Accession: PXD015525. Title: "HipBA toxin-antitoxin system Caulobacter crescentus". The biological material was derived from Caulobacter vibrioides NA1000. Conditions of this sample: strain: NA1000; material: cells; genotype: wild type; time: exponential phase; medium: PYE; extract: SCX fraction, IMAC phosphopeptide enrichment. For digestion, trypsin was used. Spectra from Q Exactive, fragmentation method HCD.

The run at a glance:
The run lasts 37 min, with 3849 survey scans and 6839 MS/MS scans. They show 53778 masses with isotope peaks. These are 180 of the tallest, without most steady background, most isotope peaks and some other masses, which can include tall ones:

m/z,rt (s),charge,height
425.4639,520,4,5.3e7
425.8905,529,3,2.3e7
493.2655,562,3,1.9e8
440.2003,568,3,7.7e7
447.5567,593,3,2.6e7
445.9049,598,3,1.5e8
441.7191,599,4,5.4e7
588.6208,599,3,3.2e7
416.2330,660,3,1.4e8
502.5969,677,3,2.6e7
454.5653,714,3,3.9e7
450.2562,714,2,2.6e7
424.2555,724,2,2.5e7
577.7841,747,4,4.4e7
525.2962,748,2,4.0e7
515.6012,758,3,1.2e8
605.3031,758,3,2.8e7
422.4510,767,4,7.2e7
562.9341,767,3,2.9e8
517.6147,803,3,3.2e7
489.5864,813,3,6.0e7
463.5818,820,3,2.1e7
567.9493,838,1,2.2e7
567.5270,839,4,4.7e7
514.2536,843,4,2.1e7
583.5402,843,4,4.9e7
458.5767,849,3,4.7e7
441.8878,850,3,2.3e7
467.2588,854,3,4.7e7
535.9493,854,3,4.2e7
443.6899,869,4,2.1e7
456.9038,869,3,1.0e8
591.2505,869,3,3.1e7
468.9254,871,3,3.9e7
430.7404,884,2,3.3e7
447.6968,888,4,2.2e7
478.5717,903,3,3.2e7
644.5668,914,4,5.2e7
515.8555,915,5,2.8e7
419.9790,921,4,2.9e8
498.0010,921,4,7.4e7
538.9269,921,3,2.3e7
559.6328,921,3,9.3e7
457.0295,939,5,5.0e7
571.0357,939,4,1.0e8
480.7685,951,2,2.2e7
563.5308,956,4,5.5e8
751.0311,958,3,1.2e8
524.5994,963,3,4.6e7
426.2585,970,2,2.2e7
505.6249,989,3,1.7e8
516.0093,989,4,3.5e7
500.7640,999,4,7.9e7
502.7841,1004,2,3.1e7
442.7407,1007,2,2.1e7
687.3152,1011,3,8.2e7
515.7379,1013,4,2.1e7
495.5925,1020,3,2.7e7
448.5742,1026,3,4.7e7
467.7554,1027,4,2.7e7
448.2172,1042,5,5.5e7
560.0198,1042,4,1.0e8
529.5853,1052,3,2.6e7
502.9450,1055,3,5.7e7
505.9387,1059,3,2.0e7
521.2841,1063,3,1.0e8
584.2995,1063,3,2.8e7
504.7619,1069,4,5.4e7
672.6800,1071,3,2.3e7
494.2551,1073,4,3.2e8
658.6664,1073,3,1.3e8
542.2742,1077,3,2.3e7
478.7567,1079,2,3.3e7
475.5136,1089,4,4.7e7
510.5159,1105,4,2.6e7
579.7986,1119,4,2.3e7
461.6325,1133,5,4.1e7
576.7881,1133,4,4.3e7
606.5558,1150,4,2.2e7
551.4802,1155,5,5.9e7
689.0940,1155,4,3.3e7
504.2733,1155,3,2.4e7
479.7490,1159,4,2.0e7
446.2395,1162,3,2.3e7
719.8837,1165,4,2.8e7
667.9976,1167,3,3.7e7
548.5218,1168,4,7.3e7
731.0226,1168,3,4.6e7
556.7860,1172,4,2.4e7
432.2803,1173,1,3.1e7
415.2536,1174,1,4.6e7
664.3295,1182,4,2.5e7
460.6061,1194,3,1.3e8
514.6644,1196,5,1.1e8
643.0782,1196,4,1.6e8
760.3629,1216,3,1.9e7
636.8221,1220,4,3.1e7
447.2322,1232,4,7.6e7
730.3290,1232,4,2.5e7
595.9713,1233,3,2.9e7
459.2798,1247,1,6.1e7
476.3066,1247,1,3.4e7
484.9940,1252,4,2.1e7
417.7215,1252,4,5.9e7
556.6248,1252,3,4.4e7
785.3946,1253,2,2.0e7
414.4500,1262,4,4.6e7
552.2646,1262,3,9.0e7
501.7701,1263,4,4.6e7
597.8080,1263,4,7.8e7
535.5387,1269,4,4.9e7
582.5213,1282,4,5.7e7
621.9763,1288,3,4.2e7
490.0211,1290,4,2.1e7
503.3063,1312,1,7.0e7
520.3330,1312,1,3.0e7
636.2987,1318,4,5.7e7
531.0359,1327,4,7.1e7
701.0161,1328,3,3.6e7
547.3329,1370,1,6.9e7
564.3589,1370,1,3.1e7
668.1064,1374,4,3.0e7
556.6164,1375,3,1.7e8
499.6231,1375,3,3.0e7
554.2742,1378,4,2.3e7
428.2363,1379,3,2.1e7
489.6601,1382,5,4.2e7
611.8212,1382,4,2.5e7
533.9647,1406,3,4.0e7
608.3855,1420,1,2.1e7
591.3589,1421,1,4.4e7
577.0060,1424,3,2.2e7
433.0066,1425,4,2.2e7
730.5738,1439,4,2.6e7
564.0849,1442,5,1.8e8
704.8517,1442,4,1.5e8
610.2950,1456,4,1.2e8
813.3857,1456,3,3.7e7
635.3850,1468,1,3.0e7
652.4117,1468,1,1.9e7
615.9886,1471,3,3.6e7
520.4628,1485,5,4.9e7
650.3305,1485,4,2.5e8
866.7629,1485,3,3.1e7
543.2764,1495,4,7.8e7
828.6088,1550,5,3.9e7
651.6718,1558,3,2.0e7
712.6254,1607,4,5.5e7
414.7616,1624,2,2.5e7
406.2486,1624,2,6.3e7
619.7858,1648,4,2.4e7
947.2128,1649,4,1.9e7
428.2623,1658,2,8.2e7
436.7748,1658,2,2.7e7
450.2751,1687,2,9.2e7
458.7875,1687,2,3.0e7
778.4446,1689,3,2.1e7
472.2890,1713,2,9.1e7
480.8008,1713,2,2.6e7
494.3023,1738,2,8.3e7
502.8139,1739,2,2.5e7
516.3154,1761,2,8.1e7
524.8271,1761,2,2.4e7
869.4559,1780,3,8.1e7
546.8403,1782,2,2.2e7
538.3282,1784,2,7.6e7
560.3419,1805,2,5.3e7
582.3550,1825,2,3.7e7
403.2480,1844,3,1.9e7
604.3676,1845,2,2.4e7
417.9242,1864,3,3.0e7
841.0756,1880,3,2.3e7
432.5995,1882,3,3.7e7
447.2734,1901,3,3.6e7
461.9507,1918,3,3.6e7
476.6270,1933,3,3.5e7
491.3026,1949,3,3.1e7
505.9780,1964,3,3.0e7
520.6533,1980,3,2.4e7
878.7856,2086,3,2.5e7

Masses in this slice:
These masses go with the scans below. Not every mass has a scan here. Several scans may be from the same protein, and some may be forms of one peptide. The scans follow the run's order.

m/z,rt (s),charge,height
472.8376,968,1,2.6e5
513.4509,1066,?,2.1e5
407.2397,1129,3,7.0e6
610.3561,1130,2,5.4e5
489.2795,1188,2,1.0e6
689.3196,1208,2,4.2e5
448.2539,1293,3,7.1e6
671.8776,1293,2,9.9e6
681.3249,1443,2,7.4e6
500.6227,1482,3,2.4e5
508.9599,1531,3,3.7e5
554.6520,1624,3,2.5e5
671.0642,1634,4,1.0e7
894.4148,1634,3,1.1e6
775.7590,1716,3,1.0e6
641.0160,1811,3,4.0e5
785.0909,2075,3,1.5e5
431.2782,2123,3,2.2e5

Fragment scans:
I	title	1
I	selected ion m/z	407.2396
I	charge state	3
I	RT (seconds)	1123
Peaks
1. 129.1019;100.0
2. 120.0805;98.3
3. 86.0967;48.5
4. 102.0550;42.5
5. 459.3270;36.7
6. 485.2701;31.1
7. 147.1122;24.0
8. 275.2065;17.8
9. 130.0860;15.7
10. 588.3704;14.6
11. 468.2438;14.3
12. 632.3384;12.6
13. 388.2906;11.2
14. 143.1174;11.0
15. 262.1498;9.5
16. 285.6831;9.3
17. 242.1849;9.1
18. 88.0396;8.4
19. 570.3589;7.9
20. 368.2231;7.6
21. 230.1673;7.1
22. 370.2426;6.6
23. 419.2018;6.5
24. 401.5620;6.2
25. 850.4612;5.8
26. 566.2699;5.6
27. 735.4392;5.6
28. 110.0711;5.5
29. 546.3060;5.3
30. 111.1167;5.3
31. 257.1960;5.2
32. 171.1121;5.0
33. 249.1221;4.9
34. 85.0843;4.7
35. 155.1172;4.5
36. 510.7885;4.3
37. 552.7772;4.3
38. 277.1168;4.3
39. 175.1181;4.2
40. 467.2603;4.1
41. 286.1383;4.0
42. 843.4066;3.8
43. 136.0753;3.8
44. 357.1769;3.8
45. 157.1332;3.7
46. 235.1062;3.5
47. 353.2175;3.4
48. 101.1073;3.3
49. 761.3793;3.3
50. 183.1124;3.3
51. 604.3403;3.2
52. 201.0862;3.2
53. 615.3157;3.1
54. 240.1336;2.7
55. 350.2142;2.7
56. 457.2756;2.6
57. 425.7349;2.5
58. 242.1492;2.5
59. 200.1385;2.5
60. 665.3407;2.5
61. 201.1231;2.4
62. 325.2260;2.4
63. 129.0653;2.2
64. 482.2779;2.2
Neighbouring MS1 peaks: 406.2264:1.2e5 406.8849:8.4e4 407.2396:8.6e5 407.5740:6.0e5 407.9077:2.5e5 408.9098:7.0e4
Fragment assignments:
  147.1122 y1
  275.2065 y2
  388.2906 y3
  459.3270 y4
  230.1673 y4²⁺
  588.3704 y5
  735.4392 y6
  368.2231 y6²⁺
  850.4612 y7
  425.7349 y7²⁺
  482.2779 y8²⁺
  510.7885 y9²⁺
  546.3060 y10²⁺
  200.1385 b2
  370.2426 b4
  485.2701 b5
  632.3384 b6
  761.3793 b7
  129.1019 y1-H2O
  130.0860 y1-NH3
  257.1960 y2-H2O
  570.3589 y5-H2O
  285.6831 y5-H2O²⁺
  183.1124 b2-NH3
  240.1336 b3-NH3
  120.0805 b3-H2O²⁺
  353.2175 b4-NH3
  467.2603 b5-H2O
  468.2438 b5-NH3
  615.3157 b6-NH3
  101.1073 a1
  457.2756 a5
  604.3403 a6
  401.5620 p-NH3³⁺
  129.0653 int AG
  143.1174 int GL-CO
  171.1121 int GL
  201.0862 int EA
  242.1492 int AGL
  242.1849 int LK
  249.1221 int FE-CO
  277.1168 int FE
  286.1383 int GLD
  357.1769 int AGLD
  86.0967 imm. L/I
  88.0396 imm. D
  102.0550 imm. E
Best hit: KAGLDFEALKK
Conf.: high
Protein: M28-family zinc peptidase (CCNA_03205, A0A0H3CE84)

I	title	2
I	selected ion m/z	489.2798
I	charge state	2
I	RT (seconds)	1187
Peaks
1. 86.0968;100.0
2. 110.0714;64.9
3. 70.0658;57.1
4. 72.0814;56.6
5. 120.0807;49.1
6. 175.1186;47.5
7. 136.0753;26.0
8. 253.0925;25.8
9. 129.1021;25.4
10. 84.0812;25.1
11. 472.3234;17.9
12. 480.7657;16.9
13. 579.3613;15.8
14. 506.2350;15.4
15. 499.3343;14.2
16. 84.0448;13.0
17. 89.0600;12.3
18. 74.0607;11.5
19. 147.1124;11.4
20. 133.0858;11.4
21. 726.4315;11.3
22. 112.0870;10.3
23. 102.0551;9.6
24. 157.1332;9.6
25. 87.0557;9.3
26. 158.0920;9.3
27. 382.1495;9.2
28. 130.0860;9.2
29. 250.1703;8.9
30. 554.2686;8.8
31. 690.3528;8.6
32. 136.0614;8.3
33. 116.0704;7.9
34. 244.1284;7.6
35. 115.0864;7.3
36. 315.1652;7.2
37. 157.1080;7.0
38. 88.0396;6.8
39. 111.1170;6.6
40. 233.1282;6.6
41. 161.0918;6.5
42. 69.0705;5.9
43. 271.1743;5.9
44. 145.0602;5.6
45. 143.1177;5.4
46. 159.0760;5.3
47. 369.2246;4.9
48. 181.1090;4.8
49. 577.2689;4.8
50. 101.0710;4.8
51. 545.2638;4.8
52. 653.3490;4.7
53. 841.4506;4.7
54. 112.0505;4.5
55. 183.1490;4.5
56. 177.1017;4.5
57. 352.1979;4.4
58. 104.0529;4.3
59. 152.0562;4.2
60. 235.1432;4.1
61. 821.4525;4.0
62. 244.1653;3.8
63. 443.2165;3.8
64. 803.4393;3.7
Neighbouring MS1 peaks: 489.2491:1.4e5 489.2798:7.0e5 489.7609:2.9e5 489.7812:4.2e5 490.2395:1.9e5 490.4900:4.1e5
Fragment assignments:
  175.1186 y1
  472.3234 y4
  821.4525 y7
  506.2350 b4
  577.2689 b5
  690.3528 b6
  803.4393 b7
  157.1080 y1-H2O
  158.0920 y1-NH3
  271.1743 y2-NH3
  480.7657 p-NH3²⁺
  86.0968 imm. L/I
  88.0396 imm. D
  112.0870 imm. R-NH3
  120.0807 imm. F
Best hit: RFSDALLR
Conf.: high
Protein: TetR-family transcriptional regulator (CCNA_02161, A0A0H3C9Q1)
Probable second peptide in the scan: HDFPLPPR (2+), giving b2 253.0925, y3 369.2246, y5 579.3613, y6 726.4315, y7 841.4506

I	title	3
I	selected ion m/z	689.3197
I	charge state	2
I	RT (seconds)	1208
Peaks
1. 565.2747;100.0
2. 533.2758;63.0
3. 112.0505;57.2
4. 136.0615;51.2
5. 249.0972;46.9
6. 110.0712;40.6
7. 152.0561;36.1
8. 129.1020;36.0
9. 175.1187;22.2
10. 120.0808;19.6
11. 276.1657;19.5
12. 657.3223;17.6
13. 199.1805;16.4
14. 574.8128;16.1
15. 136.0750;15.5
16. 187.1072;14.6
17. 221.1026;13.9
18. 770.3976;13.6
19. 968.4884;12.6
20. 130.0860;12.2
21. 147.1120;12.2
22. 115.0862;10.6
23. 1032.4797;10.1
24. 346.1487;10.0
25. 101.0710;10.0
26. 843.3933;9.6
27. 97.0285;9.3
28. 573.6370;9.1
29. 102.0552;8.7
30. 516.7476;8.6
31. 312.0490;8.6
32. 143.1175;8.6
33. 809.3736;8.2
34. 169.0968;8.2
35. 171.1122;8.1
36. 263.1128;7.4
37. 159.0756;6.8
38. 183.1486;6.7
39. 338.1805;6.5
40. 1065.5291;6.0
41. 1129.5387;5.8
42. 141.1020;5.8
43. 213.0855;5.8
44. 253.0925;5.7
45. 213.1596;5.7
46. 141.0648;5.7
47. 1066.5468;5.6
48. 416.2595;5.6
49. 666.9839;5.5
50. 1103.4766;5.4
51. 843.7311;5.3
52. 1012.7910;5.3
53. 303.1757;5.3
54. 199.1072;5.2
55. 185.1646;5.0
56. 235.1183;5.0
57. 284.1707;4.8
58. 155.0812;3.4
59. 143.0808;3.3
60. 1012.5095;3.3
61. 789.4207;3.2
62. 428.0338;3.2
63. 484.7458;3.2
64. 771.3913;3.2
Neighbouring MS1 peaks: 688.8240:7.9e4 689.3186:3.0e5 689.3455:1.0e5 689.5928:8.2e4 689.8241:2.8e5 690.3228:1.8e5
Fragment assignments:
  175.1187 y1
  303.1757 y2
  416.2595 y3
  1032.4797 y8
  516.7476 y8²⁺
  1129.5387 y9
  565.2747 y9²⁺
  249.0972 b2
  346.1487 b3
  770.3976 y6-H2O
  968.4884 y8-CH4SO
  484.7458 y8-CH4SO²⁺
  533.2758 y9-CH4SO²⁺
  221.1026 a2
  657.3223 p-CH4SO²⁺
  101.0710 imm. Q
  102.0552 imm. E
  110.0712 imm. H
Best hit: [Gln->pyro-Glu]-QHPPM[Oxidation]EGWIQR
Conf.: fairly high
Protein: M28-family zinc peptidase (CCNA_03205, A0A0H3CE84)

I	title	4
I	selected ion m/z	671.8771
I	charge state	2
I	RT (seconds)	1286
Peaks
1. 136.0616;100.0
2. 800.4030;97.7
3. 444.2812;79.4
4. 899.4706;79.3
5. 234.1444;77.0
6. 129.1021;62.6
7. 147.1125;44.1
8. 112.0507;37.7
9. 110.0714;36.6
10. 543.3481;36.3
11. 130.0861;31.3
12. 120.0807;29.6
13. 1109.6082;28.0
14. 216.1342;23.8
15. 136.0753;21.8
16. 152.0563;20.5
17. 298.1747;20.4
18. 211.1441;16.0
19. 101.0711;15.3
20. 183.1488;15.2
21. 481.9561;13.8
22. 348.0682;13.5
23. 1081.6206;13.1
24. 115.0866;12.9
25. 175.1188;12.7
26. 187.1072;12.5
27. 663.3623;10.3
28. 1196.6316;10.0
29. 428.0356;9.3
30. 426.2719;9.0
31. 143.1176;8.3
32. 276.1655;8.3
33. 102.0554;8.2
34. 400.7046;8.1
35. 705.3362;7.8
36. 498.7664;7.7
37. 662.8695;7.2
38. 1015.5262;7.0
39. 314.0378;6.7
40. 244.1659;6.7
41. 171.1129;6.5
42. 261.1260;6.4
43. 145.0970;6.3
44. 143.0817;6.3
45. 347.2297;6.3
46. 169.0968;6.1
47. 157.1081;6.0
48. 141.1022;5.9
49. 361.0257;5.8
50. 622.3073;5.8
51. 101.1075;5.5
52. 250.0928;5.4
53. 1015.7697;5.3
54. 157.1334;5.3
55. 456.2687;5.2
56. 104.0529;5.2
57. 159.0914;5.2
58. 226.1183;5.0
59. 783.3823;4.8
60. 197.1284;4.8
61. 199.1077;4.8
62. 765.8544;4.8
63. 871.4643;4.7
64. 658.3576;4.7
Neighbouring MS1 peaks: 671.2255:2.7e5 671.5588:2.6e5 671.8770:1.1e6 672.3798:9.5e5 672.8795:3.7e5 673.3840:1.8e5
Fragment assignments:
  147.1125 y1
  234.1444 y2
  347.2297 y3
  444.2812 y4
  543.3481 y5
  456.2687 b3
  800.4030 b6
  400.7046 b6²⁺
  899.4706 b7
  498.7664 b8²⁺
  1109.6082 b9
  1196.6316 b10
  129.1021 y1-H2O
  130.0861 y1-NH3
  216.1342 y2-H2O
  426.2719 y4-H2O
  783.3823 b6-NH3
  662.8695 p-H2O²⁺
  663.3623 p-NH3²⁺
  183.1488 int PL-CO
  197.1284 int VP
  211.1441 int PL
  298.1747 int PLS
  101.0711 imm. Q
  101.1075 imm. K
  159.0914 imm. W
Best hit: RLWTQDVPLSK
Conf.: high
Protein: M28-family zinc peptidase (CCNA_03205, A0A0H3CE84)

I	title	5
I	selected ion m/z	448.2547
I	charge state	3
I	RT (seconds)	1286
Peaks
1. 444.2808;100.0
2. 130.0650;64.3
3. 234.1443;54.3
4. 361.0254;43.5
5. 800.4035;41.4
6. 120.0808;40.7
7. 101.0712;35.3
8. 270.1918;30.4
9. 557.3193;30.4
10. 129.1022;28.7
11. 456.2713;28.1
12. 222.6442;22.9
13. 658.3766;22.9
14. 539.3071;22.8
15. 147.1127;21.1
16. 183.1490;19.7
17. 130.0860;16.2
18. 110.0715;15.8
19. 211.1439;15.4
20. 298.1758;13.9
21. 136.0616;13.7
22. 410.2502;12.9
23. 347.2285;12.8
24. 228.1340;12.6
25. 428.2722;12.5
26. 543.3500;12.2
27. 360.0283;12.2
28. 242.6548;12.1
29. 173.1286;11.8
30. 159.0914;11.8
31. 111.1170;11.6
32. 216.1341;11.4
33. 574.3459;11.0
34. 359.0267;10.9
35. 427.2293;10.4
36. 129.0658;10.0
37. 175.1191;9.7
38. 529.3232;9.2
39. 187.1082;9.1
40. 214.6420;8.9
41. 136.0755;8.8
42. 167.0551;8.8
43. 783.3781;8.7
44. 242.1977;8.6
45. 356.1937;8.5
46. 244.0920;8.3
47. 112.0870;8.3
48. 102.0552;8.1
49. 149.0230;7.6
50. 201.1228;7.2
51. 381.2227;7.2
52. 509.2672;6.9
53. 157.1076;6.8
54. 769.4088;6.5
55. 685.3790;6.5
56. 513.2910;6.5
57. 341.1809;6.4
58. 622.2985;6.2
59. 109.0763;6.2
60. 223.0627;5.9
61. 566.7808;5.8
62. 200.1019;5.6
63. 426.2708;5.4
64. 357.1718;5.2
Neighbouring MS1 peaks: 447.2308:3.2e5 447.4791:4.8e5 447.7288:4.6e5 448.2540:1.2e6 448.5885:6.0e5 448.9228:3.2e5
Same neutral mass as scan 4, in a different charge state and at about the same time. Shared peaks include that scan's b3, b6, y1, y2, y3, y4 and y5.
Fragment assignments:
  147.1127 y1
  234.1443 y2
  347.2285 y3
  444.2808 y4
  222.6442 y4²⁺
  543.3500 y5
  658.3766 y6
  270.1918 b2
  456.2713 b3
  557.3193 b4
  685.3790 b5
  800.4035 b6
  129.1022 y1-H2O
  130.0860 y1-NH3
  216.1341 y2-H2O
  426.2708 y4-H2O
  769.4088 y7-NH3
  539.3071 b4-H2O
  783.3781 b6-NH3
  242.1977 a2
  428.2722 a3
  529.3232 a4
  173.1286 int LS-CO
  183.1490 int PL-CO
  201.1228 int LS
  211.1439 int PL
  244.0920 int QD
  298.1758 int PLS
  101.0712 imm. Q
  112.0870 imm. R-NH3
  159.0914 imm. W
Best hit: RLWTQDVPLSK
Conf.: high
Protein: M28-family zinc peptidase (CCNA_03205, A0A0H3CE84)

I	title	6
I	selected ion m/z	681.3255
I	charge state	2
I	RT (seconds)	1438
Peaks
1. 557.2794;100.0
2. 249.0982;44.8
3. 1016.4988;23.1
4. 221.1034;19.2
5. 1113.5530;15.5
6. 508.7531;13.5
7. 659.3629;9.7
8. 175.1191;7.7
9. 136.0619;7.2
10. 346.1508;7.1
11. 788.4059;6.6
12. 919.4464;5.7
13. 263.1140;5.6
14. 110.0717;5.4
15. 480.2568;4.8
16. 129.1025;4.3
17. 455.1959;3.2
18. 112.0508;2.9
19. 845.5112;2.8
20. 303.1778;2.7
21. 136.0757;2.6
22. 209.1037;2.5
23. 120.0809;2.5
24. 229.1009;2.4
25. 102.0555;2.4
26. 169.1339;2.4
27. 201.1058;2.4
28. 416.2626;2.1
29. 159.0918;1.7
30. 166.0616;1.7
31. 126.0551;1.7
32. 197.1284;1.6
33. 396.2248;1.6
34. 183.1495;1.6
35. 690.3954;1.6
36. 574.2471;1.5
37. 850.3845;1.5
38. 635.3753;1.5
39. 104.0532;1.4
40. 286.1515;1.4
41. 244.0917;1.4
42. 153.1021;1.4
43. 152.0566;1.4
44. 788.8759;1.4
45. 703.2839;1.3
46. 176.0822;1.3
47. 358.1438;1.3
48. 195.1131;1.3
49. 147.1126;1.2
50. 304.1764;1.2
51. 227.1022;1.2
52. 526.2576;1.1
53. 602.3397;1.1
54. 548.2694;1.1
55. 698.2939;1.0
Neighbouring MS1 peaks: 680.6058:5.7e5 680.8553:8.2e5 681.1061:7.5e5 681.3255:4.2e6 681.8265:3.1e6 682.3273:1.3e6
Relative to scan 3, this peptide measures about 15.99 Da lighter. Recurring here: scan 3's b2, b3, y1, y2 and y3. Moved by the same mass, divided by the ion's charge: scan 3's y8 to 1016.4988, y8²⁺ to 508.7531, y9 to 1113.5530, y9²⁺ to 557.2794.
Fragment assignments:
  175.1191 y1
  303.1778 y2
  416.2626 y3
  602.3397 y4
  659.3629 y5
  788.4059 y6
  919.4464 y7
  1016.4988 y8
  508.7531 y8²⁺
  1113.5530 y9
  557.2794 y9²⁺
  249.0982 b2
  346.1508 b3
  574.2471 b5
  703.2839 b6
  286.1515 y2-NH3
  548.2694 y9-H2O²⁺
  221.1034 a2
  195.1131 int PP
  201.1058 int PM-CO
  229.1009 int PM
  358.1438 int PME
  455.1959 int PPME
  698.2939 int PPMEGW
  102.0555 imm. E
  104.0532 imm. M
  110.0717 imm. H
  159.0918 imm. W
Best hit: [Gln->pyro-Glu]-QHPPMEGWIQR
Conf.: high
Protein: M28-family zinc peptidase (CCNA_03205, A0A0H3CE84)

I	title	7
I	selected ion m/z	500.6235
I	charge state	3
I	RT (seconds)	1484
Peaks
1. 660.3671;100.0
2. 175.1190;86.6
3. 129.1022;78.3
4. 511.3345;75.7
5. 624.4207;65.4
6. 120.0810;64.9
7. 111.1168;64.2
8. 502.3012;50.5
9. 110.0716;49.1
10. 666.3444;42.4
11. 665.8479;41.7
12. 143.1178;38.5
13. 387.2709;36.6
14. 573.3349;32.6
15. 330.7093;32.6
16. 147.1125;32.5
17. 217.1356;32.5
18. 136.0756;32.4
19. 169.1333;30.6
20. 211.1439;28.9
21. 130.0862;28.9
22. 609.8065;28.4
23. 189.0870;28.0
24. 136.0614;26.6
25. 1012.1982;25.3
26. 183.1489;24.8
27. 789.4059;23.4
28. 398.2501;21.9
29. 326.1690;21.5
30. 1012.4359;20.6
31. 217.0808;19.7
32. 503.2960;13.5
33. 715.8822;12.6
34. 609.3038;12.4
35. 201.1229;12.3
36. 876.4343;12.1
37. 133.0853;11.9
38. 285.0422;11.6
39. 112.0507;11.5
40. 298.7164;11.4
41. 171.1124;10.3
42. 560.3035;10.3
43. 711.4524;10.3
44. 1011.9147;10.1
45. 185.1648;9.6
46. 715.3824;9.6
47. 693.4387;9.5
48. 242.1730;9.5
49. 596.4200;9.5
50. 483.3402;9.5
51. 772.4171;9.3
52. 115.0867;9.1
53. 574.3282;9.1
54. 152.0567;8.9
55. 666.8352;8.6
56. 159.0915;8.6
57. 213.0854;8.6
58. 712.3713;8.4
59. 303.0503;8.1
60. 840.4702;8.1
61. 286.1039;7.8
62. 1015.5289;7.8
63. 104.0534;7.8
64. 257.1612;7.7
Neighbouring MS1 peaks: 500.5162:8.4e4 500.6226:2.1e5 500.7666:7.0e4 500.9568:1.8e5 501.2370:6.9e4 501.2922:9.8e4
Fragment assignments:
  175.1190 y1
  387.2709 y3
  502.3012 y4
  573.3349 y5
  660.3671 y6
  789.4059 y7
  876.4343 y8
  398.2501 b4
  511.3345 b5
  624.4207 b6
  711.4524 b7
  257.1612 y2-NH3
  693.4387 b7-H2O
  483.3402 a5
  596.4200 a6
Best hit: GRIALLSESADLVR
Conf.: high
Protein: Putrescine-binding periplasmic protein (CCNA_03239, A0A0H3CBV6)

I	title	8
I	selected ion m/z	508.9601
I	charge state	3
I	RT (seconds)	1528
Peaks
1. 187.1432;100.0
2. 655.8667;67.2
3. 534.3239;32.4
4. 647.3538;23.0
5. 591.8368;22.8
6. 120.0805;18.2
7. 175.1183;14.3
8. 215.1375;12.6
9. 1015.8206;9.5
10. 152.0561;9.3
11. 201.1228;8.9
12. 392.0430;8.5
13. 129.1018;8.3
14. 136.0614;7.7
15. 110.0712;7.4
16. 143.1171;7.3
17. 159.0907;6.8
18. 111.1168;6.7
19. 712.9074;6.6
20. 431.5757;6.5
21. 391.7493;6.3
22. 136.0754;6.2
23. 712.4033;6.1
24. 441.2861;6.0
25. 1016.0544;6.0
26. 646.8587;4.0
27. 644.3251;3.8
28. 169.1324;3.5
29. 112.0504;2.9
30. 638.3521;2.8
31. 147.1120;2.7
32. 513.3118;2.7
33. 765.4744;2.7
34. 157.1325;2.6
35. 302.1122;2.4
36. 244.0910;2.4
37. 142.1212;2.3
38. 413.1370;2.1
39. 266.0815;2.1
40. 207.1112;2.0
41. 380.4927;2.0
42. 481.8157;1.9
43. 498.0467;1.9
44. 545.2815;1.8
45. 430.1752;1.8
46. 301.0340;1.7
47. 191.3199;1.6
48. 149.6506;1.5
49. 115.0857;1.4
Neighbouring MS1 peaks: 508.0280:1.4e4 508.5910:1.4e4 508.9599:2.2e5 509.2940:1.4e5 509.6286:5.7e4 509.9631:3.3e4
Fragment assignments:
  175.1183 y1
  513.3118 y4
  391.7493 y6²⁺
  441.2861 y7²⁺
  534.3239 y8²⁺
  591.8368 y9²⁺
  655.8667 y10²⁺
  712.4033 y11²⁺
  215.1375 b2
  765.4744 y6-NH3
  646.8587 y10-H2O²⁺
  647.3538 y10-NH3²⁺
  187.1432 a2
  244.0910 int QD
  302.1122 int DW
  159.0907 imm. W
  712.9074 y11²⁺ isotope
Best hit: TLQDWVIRPQLR
Conf.: high
Protein: Cobalt-zinc-cadmium resistance protein czcA (CCNA_02473, A0A0H3CC70)

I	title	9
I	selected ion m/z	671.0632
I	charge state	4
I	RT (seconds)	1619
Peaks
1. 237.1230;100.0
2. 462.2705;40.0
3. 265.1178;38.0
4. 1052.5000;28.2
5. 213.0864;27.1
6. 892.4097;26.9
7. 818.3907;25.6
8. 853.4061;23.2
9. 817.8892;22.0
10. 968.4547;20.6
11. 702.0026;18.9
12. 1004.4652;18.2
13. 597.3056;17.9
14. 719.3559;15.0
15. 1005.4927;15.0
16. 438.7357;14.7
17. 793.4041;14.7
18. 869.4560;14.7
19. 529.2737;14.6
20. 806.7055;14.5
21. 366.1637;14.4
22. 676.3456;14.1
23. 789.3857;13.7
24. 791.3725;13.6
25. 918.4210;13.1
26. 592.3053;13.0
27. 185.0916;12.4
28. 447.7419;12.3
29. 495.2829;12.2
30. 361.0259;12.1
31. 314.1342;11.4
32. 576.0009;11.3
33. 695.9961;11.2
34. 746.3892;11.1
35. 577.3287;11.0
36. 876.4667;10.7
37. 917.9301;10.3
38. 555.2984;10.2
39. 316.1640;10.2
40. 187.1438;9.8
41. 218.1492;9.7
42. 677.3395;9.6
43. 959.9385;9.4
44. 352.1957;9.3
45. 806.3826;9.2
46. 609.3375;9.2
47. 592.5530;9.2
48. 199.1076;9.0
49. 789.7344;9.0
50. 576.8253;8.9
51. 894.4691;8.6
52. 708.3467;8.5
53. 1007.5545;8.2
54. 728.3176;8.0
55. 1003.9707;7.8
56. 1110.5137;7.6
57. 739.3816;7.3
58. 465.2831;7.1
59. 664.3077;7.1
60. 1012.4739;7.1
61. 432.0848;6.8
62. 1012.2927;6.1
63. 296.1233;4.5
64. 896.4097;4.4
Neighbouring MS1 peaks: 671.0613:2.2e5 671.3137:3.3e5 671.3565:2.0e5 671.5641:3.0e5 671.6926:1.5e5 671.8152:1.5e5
Fragment assignments:
  218.1492 y2
  462.2705 y4
  609.3375 y5
  746.3892 y6
  789.3857 y12²⁺
  817.8892 y13²⁺
  853.4061 y14²⁺
  917.9301 y15²⁺
  968.4547 y16²⁺
  1003.9707 y17²⁺
  1052.5000 y18²⁺
  702.0026 y18³⁺
  806.3826 y21³⁺
  265.1178 b2
  366.1637 b3
  592.3053 y5-NH3
  959.9385 y16-NH3²⁺
  728.3176 b7-H2O
  237.1230 a2
  185.0916 int PD-CO
  199.1076 int TP
  213.0864 int PD
  296.1233 int TPD-H2O
  314.1342 int TPD
  316.1640 int PFA
  818.3907 y13²⁺ isotope
  1004.4652 y17²⁺ isotope
Best hit: TYTPDPATEAGYFYRSDHFPFAK
Conf.: high
Protein: M28-family zinc peptidase (CCNA_03205, A0A0H3CE84)

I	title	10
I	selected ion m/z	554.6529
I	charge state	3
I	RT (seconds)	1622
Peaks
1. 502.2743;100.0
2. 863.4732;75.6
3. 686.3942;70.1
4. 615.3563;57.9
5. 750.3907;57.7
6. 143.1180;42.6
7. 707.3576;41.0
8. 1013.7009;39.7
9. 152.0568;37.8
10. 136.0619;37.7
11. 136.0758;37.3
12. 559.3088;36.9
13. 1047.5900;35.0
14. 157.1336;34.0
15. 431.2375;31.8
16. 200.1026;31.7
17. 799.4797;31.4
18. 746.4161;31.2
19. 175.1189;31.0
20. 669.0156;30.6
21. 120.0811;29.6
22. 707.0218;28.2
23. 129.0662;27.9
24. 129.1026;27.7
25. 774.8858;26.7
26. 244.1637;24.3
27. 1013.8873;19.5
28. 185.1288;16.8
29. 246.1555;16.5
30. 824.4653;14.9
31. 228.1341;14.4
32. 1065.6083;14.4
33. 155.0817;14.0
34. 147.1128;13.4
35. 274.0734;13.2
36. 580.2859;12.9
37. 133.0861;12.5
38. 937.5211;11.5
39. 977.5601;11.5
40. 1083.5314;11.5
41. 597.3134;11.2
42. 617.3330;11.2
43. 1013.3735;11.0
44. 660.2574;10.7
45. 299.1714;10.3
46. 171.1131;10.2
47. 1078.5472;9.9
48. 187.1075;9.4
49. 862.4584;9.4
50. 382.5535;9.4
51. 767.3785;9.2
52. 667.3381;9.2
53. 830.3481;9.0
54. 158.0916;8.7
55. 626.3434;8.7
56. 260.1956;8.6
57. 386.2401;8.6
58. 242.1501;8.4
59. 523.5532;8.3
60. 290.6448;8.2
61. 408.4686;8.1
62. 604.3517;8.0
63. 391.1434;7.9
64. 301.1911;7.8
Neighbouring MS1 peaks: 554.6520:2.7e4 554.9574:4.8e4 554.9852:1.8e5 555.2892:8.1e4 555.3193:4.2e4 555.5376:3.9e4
Fragment assignments:
  175.1189 y1
  431.2375 y3
  502.2743 y4
  615.3563 y5
  686.3942 y6
  799.4797 y7
  746.4161 y13²⁺
  171.1131 b2
  750.3907 b7
  863.4732 b8
  1047.5900 b10
  158.0916 y1-NH3
  143.1180 a2
  580.2859 int PRPND
Best hit: GLPRPNDLLALAQQR
Conf.: high
Protein: Exodeoxyribonuclease 7 large subunit (xseA, B8GYM1)

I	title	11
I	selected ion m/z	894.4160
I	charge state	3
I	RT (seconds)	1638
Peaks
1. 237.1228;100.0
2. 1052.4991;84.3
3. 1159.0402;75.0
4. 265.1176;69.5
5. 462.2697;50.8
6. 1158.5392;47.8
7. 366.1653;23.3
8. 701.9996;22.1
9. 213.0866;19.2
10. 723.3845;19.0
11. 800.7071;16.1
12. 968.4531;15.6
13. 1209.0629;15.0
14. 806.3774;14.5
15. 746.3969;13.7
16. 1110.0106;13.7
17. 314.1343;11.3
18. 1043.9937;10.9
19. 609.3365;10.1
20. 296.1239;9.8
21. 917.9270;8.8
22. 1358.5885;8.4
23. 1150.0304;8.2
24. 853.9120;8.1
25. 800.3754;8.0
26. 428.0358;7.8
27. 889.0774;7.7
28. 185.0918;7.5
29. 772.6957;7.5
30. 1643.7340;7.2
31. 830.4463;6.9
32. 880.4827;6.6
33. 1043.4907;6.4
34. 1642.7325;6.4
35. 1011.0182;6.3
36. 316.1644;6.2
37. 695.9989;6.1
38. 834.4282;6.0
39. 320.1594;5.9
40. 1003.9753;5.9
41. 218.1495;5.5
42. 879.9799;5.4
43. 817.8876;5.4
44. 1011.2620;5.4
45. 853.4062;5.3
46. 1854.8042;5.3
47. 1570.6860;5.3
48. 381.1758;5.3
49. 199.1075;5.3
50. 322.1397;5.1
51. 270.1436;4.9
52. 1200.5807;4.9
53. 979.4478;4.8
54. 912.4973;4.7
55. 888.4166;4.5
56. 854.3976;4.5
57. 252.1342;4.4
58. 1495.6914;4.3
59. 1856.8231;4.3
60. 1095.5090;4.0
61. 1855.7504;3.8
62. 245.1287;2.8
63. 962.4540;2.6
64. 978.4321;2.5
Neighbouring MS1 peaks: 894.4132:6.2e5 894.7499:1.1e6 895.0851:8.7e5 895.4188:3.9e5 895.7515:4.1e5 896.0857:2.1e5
The same neutral mass as scan 9, at another charge and at about the same time. Shared peaks include that scan's y6, y13²⁺, y14²⁺, y15²⁺, y16²⁺, y17²⁺, y18²⁺ and y21³⁺.
Fragment assignments:
  218.1495 y2
  462.2697 y4
  609.3365 y5
  746.3969 y6
  817.8876 y13²⁺
  853.4062 y14²⁺
  917.9270 y15²⁺
  968.4531 y16²⁺
  1003.9753 y17²⁺
  1052.4991 y18²⁺
  1110.0106 y19²⁺
  1158.5392 y20²⁺
  772.6957 y20³⁺
  1209.0629 y21²⁺
  806.3774 y21³⁺
  265.1176 b2
  366.1653 b3
  1043.4907 y18-H2O²⁺
  1043.9937 y18-NH3²⁺
  237.1228 a2
  888.4166 p-H2O³⁺
  185.0918 int PD-CO
  199.1075 int TP
  213.0866 int PD
  245.1287 int FP
  252.1342 int PAT-H2O
  270.1436 int PAT
  296.1239 int TPD-H2O
  314.1343 int TPD
  316.1644 int PFA
  381.1758 int PDPA
  853.9120 y14²⁺ isotope
  1159.0402 y20²⁺ isotope
Best hit: TYTPDPATEAGYFYRSDHFPFAK
Conf.: high
Protein: M28-family zinc peptidase (CCNA_03205, A0A0H3CE84)

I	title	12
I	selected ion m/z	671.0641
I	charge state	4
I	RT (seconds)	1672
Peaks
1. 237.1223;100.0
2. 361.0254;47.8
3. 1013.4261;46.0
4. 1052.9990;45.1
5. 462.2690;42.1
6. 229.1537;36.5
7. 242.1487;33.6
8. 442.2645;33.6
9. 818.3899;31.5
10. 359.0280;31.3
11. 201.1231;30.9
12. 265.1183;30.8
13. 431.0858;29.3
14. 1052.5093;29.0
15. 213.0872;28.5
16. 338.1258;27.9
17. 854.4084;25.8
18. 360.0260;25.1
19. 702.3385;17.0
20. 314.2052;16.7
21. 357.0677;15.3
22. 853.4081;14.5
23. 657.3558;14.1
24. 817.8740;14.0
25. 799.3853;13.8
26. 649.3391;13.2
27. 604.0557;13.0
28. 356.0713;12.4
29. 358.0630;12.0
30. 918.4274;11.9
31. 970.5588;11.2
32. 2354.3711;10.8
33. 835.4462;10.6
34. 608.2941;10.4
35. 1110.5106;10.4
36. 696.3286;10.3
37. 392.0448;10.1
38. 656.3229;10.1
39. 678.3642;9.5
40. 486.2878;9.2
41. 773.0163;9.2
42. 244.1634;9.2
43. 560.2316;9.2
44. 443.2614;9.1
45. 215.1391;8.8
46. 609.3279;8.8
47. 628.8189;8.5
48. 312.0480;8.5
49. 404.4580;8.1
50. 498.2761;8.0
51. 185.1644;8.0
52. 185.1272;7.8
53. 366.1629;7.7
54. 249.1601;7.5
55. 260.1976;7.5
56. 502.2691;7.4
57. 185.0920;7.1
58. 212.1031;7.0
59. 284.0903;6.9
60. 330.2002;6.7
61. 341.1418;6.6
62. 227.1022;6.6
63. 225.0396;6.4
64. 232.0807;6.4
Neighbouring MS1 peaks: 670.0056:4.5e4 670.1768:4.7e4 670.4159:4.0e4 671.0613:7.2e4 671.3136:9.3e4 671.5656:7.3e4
Same neutral mass as scan 11, at another charge. Shared peaks include scan 11's b2, b3, y4, y5, y14²⁺ and y18²⁺.
Fragment assignments:
  462.2690 y4
  609.3279 y5
  853.4081 y14²⁺
  1052.5093 y18²⁺
  265.1183 b2
  366.1629 b3
  773.0163 b20³⁺
  201.1231 y2-NH3
  560.2316 b5-H2O
  237.1223 a2
Best hit: TYTPDPATEAGYFYRSDHFPFAK
Conf.: fairly high
Protein: M28-family zinc peptidase (CCNA_03205, A0A0H3CE84)

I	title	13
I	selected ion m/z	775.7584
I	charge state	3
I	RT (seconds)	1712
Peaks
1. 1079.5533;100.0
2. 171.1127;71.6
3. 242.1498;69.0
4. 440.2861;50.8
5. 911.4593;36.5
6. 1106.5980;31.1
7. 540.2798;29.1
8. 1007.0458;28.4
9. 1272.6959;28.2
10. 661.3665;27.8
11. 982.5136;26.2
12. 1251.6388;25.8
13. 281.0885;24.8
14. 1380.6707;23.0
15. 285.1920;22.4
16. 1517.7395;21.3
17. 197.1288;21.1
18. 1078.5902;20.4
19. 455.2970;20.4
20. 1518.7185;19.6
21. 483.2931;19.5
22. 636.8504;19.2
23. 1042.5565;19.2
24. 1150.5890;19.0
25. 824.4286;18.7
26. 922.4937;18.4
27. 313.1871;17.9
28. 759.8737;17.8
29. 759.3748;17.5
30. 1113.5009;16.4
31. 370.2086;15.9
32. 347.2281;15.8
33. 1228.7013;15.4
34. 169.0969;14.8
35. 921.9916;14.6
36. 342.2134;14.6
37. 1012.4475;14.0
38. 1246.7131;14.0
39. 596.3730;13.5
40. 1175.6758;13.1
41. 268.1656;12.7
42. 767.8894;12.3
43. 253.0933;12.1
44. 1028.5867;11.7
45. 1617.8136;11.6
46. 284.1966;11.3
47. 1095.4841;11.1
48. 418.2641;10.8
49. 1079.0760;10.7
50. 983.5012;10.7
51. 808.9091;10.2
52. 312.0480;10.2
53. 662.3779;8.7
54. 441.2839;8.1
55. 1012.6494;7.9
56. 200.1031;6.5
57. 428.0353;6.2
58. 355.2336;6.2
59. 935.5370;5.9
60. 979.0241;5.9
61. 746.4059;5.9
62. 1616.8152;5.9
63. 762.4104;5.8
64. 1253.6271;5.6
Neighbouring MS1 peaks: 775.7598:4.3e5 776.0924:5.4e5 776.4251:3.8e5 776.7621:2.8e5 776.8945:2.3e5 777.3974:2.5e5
Fragment assignments:
  347.2281 y3
  418.2641 y4
  661.3665 y6
  824.4286 y7
  911.4593 y8
  1079.5533 y10
  540.2798 y10²⁺
  1150.5890 y11
  1251.6388 y12
  1380.6707 y13
  1517.7395 y14
  759.3748 y14²⁺
  1616.8152 y15
  808.9091 y15²⁺
  921.9916 y17²⁺
  1007.0458 y19²⁺
  1042.5565 y20²⁺
  1106.5980 y22²⁺
  171.1127 b2
  242.1498 b3
  313.1871 b4
  370.2086 b5
  483.2931 b6
  596.3730 b7
  1175.6758 b12
  1246.7131 b13
  1228.7013 b13-H2O
  285.1920 a4
  342.2134 a5
  455.2970 a6
  169.0969 int AP
  200.1031 int GAA
  284.1966 int GLL
  355.2336 int AGLL
  759.8737 y14²⁺ isotope
  922.4937 y17²⁺ isotope
Best hit: LGAAGLLIVHETAPASYGWATVK
Conf.: high
Protein: M28-family zinc peptidase (CCNA_03205, A0A0H3CE84)

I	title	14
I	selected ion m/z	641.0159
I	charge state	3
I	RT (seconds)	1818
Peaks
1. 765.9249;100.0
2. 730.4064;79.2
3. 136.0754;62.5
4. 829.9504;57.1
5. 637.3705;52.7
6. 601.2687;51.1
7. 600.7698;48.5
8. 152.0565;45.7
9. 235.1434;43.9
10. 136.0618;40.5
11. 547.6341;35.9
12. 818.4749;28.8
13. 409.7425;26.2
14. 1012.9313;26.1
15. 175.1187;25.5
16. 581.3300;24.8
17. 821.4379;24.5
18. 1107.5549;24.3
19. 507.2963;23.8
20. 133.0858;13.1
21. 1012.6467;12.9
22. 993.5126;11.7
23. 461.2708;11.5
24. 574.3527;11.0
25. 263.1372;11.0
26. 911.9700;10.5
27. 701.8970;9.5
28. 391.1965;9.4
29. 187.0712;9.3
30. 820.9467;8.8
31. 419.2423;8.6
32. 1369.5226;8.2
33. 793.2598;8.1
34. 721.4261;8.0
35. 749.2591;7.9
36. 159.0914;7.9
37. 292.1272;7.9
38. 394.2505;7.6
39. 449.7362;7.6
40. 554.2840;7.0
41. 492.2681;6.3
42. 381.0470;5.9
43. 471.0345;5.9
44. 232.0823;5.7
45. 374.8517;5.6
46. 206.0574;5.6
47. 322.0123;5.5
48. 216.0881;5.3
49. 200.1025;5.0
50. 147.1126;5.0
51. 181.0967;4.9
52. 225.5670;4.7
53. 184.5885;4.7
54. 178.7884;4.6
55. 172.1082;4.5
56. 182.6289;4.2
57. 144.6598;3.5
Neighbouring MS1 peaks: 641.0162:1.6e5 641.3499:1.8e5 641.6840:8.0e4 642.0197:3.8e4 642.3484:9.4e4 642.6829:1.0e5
Fragment assignments:
  175.1187 y1
  419.2423 y3
  394.2505 y6²⁺
  507.2963 y8²⁺
  637.3705 y10²⁺
  701.8970 y11²⁺
  730.4064 y12²⁺
  765.9249 y13²⁺
  829.9504 y14²⁺
  263.1372 b2
  391.1965 b3
  820.9467 y14-H2O²⁺
  821.4379 y14-NH3²⁺
  235.1434 a2
  172.1082 int QA-CO
  187.0712 int GE
  200.1025 int QA
  292.1272 int YQ
  136.0754 imm. Y
Best hit: VYQAGELFPELRVPFR
Conf.: high
Protein: Phosphomethylpyrimidine synthase (thiC, B8GX84)

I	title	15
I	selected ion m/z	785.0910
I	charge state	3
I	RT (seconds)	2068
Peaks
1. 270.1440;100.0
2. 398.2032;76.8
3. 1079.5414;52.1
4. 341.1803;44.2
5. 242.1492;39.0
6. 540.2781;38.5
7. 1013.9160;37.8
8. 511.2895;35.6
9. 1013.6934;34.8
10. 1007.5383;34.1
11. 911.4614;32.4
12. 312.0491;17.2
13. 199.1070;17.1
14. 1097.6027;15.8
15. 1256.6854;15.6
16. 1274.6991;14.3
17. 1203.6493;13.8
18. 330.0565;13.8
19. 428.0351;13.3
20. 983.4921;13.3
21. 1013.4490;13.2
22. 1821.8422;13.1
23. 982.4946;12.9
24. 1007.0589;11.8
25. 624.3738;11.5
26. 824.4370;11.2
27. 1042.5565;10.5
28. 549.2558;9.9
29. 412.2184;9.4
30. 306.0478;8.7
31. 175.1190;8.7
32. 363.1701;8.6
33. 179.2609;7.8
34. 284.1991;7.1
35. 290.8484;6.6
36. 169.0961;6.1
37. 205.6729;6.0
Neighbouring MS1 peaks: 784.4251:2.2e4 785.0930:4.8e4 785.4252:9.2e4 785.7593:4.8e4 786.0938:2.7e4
Against scan 13, this peptide measures about 28.00 Da heavier. The peaks in common include scan 13's y7, y8, y10, y10²⁺ and y20²⁺. Shifted by that mass: that scan's b2 to 199.1070, b3 to 270.1440, b4 to 341.1803, b5 to 398.2032, b6 to 511.2895.
Fragment assignments:
  824.4370 y7
  911.4614 y8
  982.4946 y9
  1079.5414 y10
  540.2781 y10²⁺
  1042.5565 y20²⁺
  199.1070 b2
  270.1440 b3
  341.1803 b4
  398.2032 b5
  511.2895 b6
  624.3738 b7
  1203.6493 b12
  1274.6991 b13
  1256.6854 b13-H2O
  242.1492 a3
  169.0961 int AP
  983.4921 y9 isotope
Best hit: [Formyl]-LGAAGLLIVHETAPASYGWATVK
Conf.: fairly high
Protein: M28-family zinc peptidase (CCNA_03205, A0A0H3CE84)

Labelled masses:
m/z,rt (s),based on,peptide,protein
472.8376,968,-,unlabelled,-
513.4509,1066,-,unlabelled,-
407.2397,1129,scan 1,KAGLDFEALKK,M28-family zinc peptidase (A0A0H3CE84)
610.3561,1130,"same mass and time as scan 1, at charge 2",KAGLDFEALKK,M28-family zinc peptidase (A0A0H3CE84)
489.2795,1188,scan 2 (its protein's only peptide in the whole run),RFSDALLR,TetR-family transcriptional regulator (A0A0H3C9Q1) (rests on one peptide)
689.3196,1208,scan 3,[Gln->pyro-Glu]-QHPPM[Oxidation]EGWIQR,M28-family zinc peptidase (A0A0H3CE84)
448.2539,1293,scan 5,RLWTQDVPLSK,M28-family zinc peptidase (A0A0H3CE84)
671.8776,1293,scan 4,RLWTQDVPLSK,M28-family zinc peptidase (A0A0H3CE84)
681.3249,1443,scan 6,[Gln->pyro-Glu]-QHPPMEGWIQR,M28-family zinc peptidase (A0A0H3CE84)
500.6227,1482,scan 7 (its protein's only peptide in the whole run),GRIALLSESADLVR,Putrescine-binding periplasmic protein (A0A0H3CBV6) (rests on one peptide)
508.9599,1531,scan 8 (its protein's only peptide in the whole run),TLQDWVIRPQLR,Cobalt-zinc-cadmium resistance protein czcA (A0A0H3CC70) (rests on one peptide)
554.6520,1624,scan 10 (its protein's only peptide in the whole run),GLPRPNDLLALAQQR,xseA (rests on one peptide)
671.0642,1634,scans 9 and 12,TYTPDPATEAGYFYRSDHFPFAK,M28-family zinc peptidase (A0A0H3CE84)
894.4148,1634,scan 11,TYTPDPATEAGYFYRSDHFPFAK,M28-family zinc peptidase (A0A0H3CE84)
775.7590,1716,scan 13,LGAAGLLIVHETAPASYGWATVK,M28-family zinc peptidase (A0A0H3CE84)
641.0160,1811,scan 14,VYQAGELFPELRVPFR,thiC
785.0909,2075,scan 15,[Formyl]-LGAAGLLIVHETAPASYGWATVK,M28-family zinc peptidase (A0A0H3CE84)
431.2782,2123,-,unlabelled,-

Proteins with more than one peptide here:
- Scans 1, 3, 4, 5, 6, 9, 11, 12, 13 and 15: 5 peptides of M28-family zinc peptidase (CCNA_03205, A0A0H3CE84). These scans cover residues 79-89, 198-220, 238-248, 257-267 and 437-459 of its 550 residues.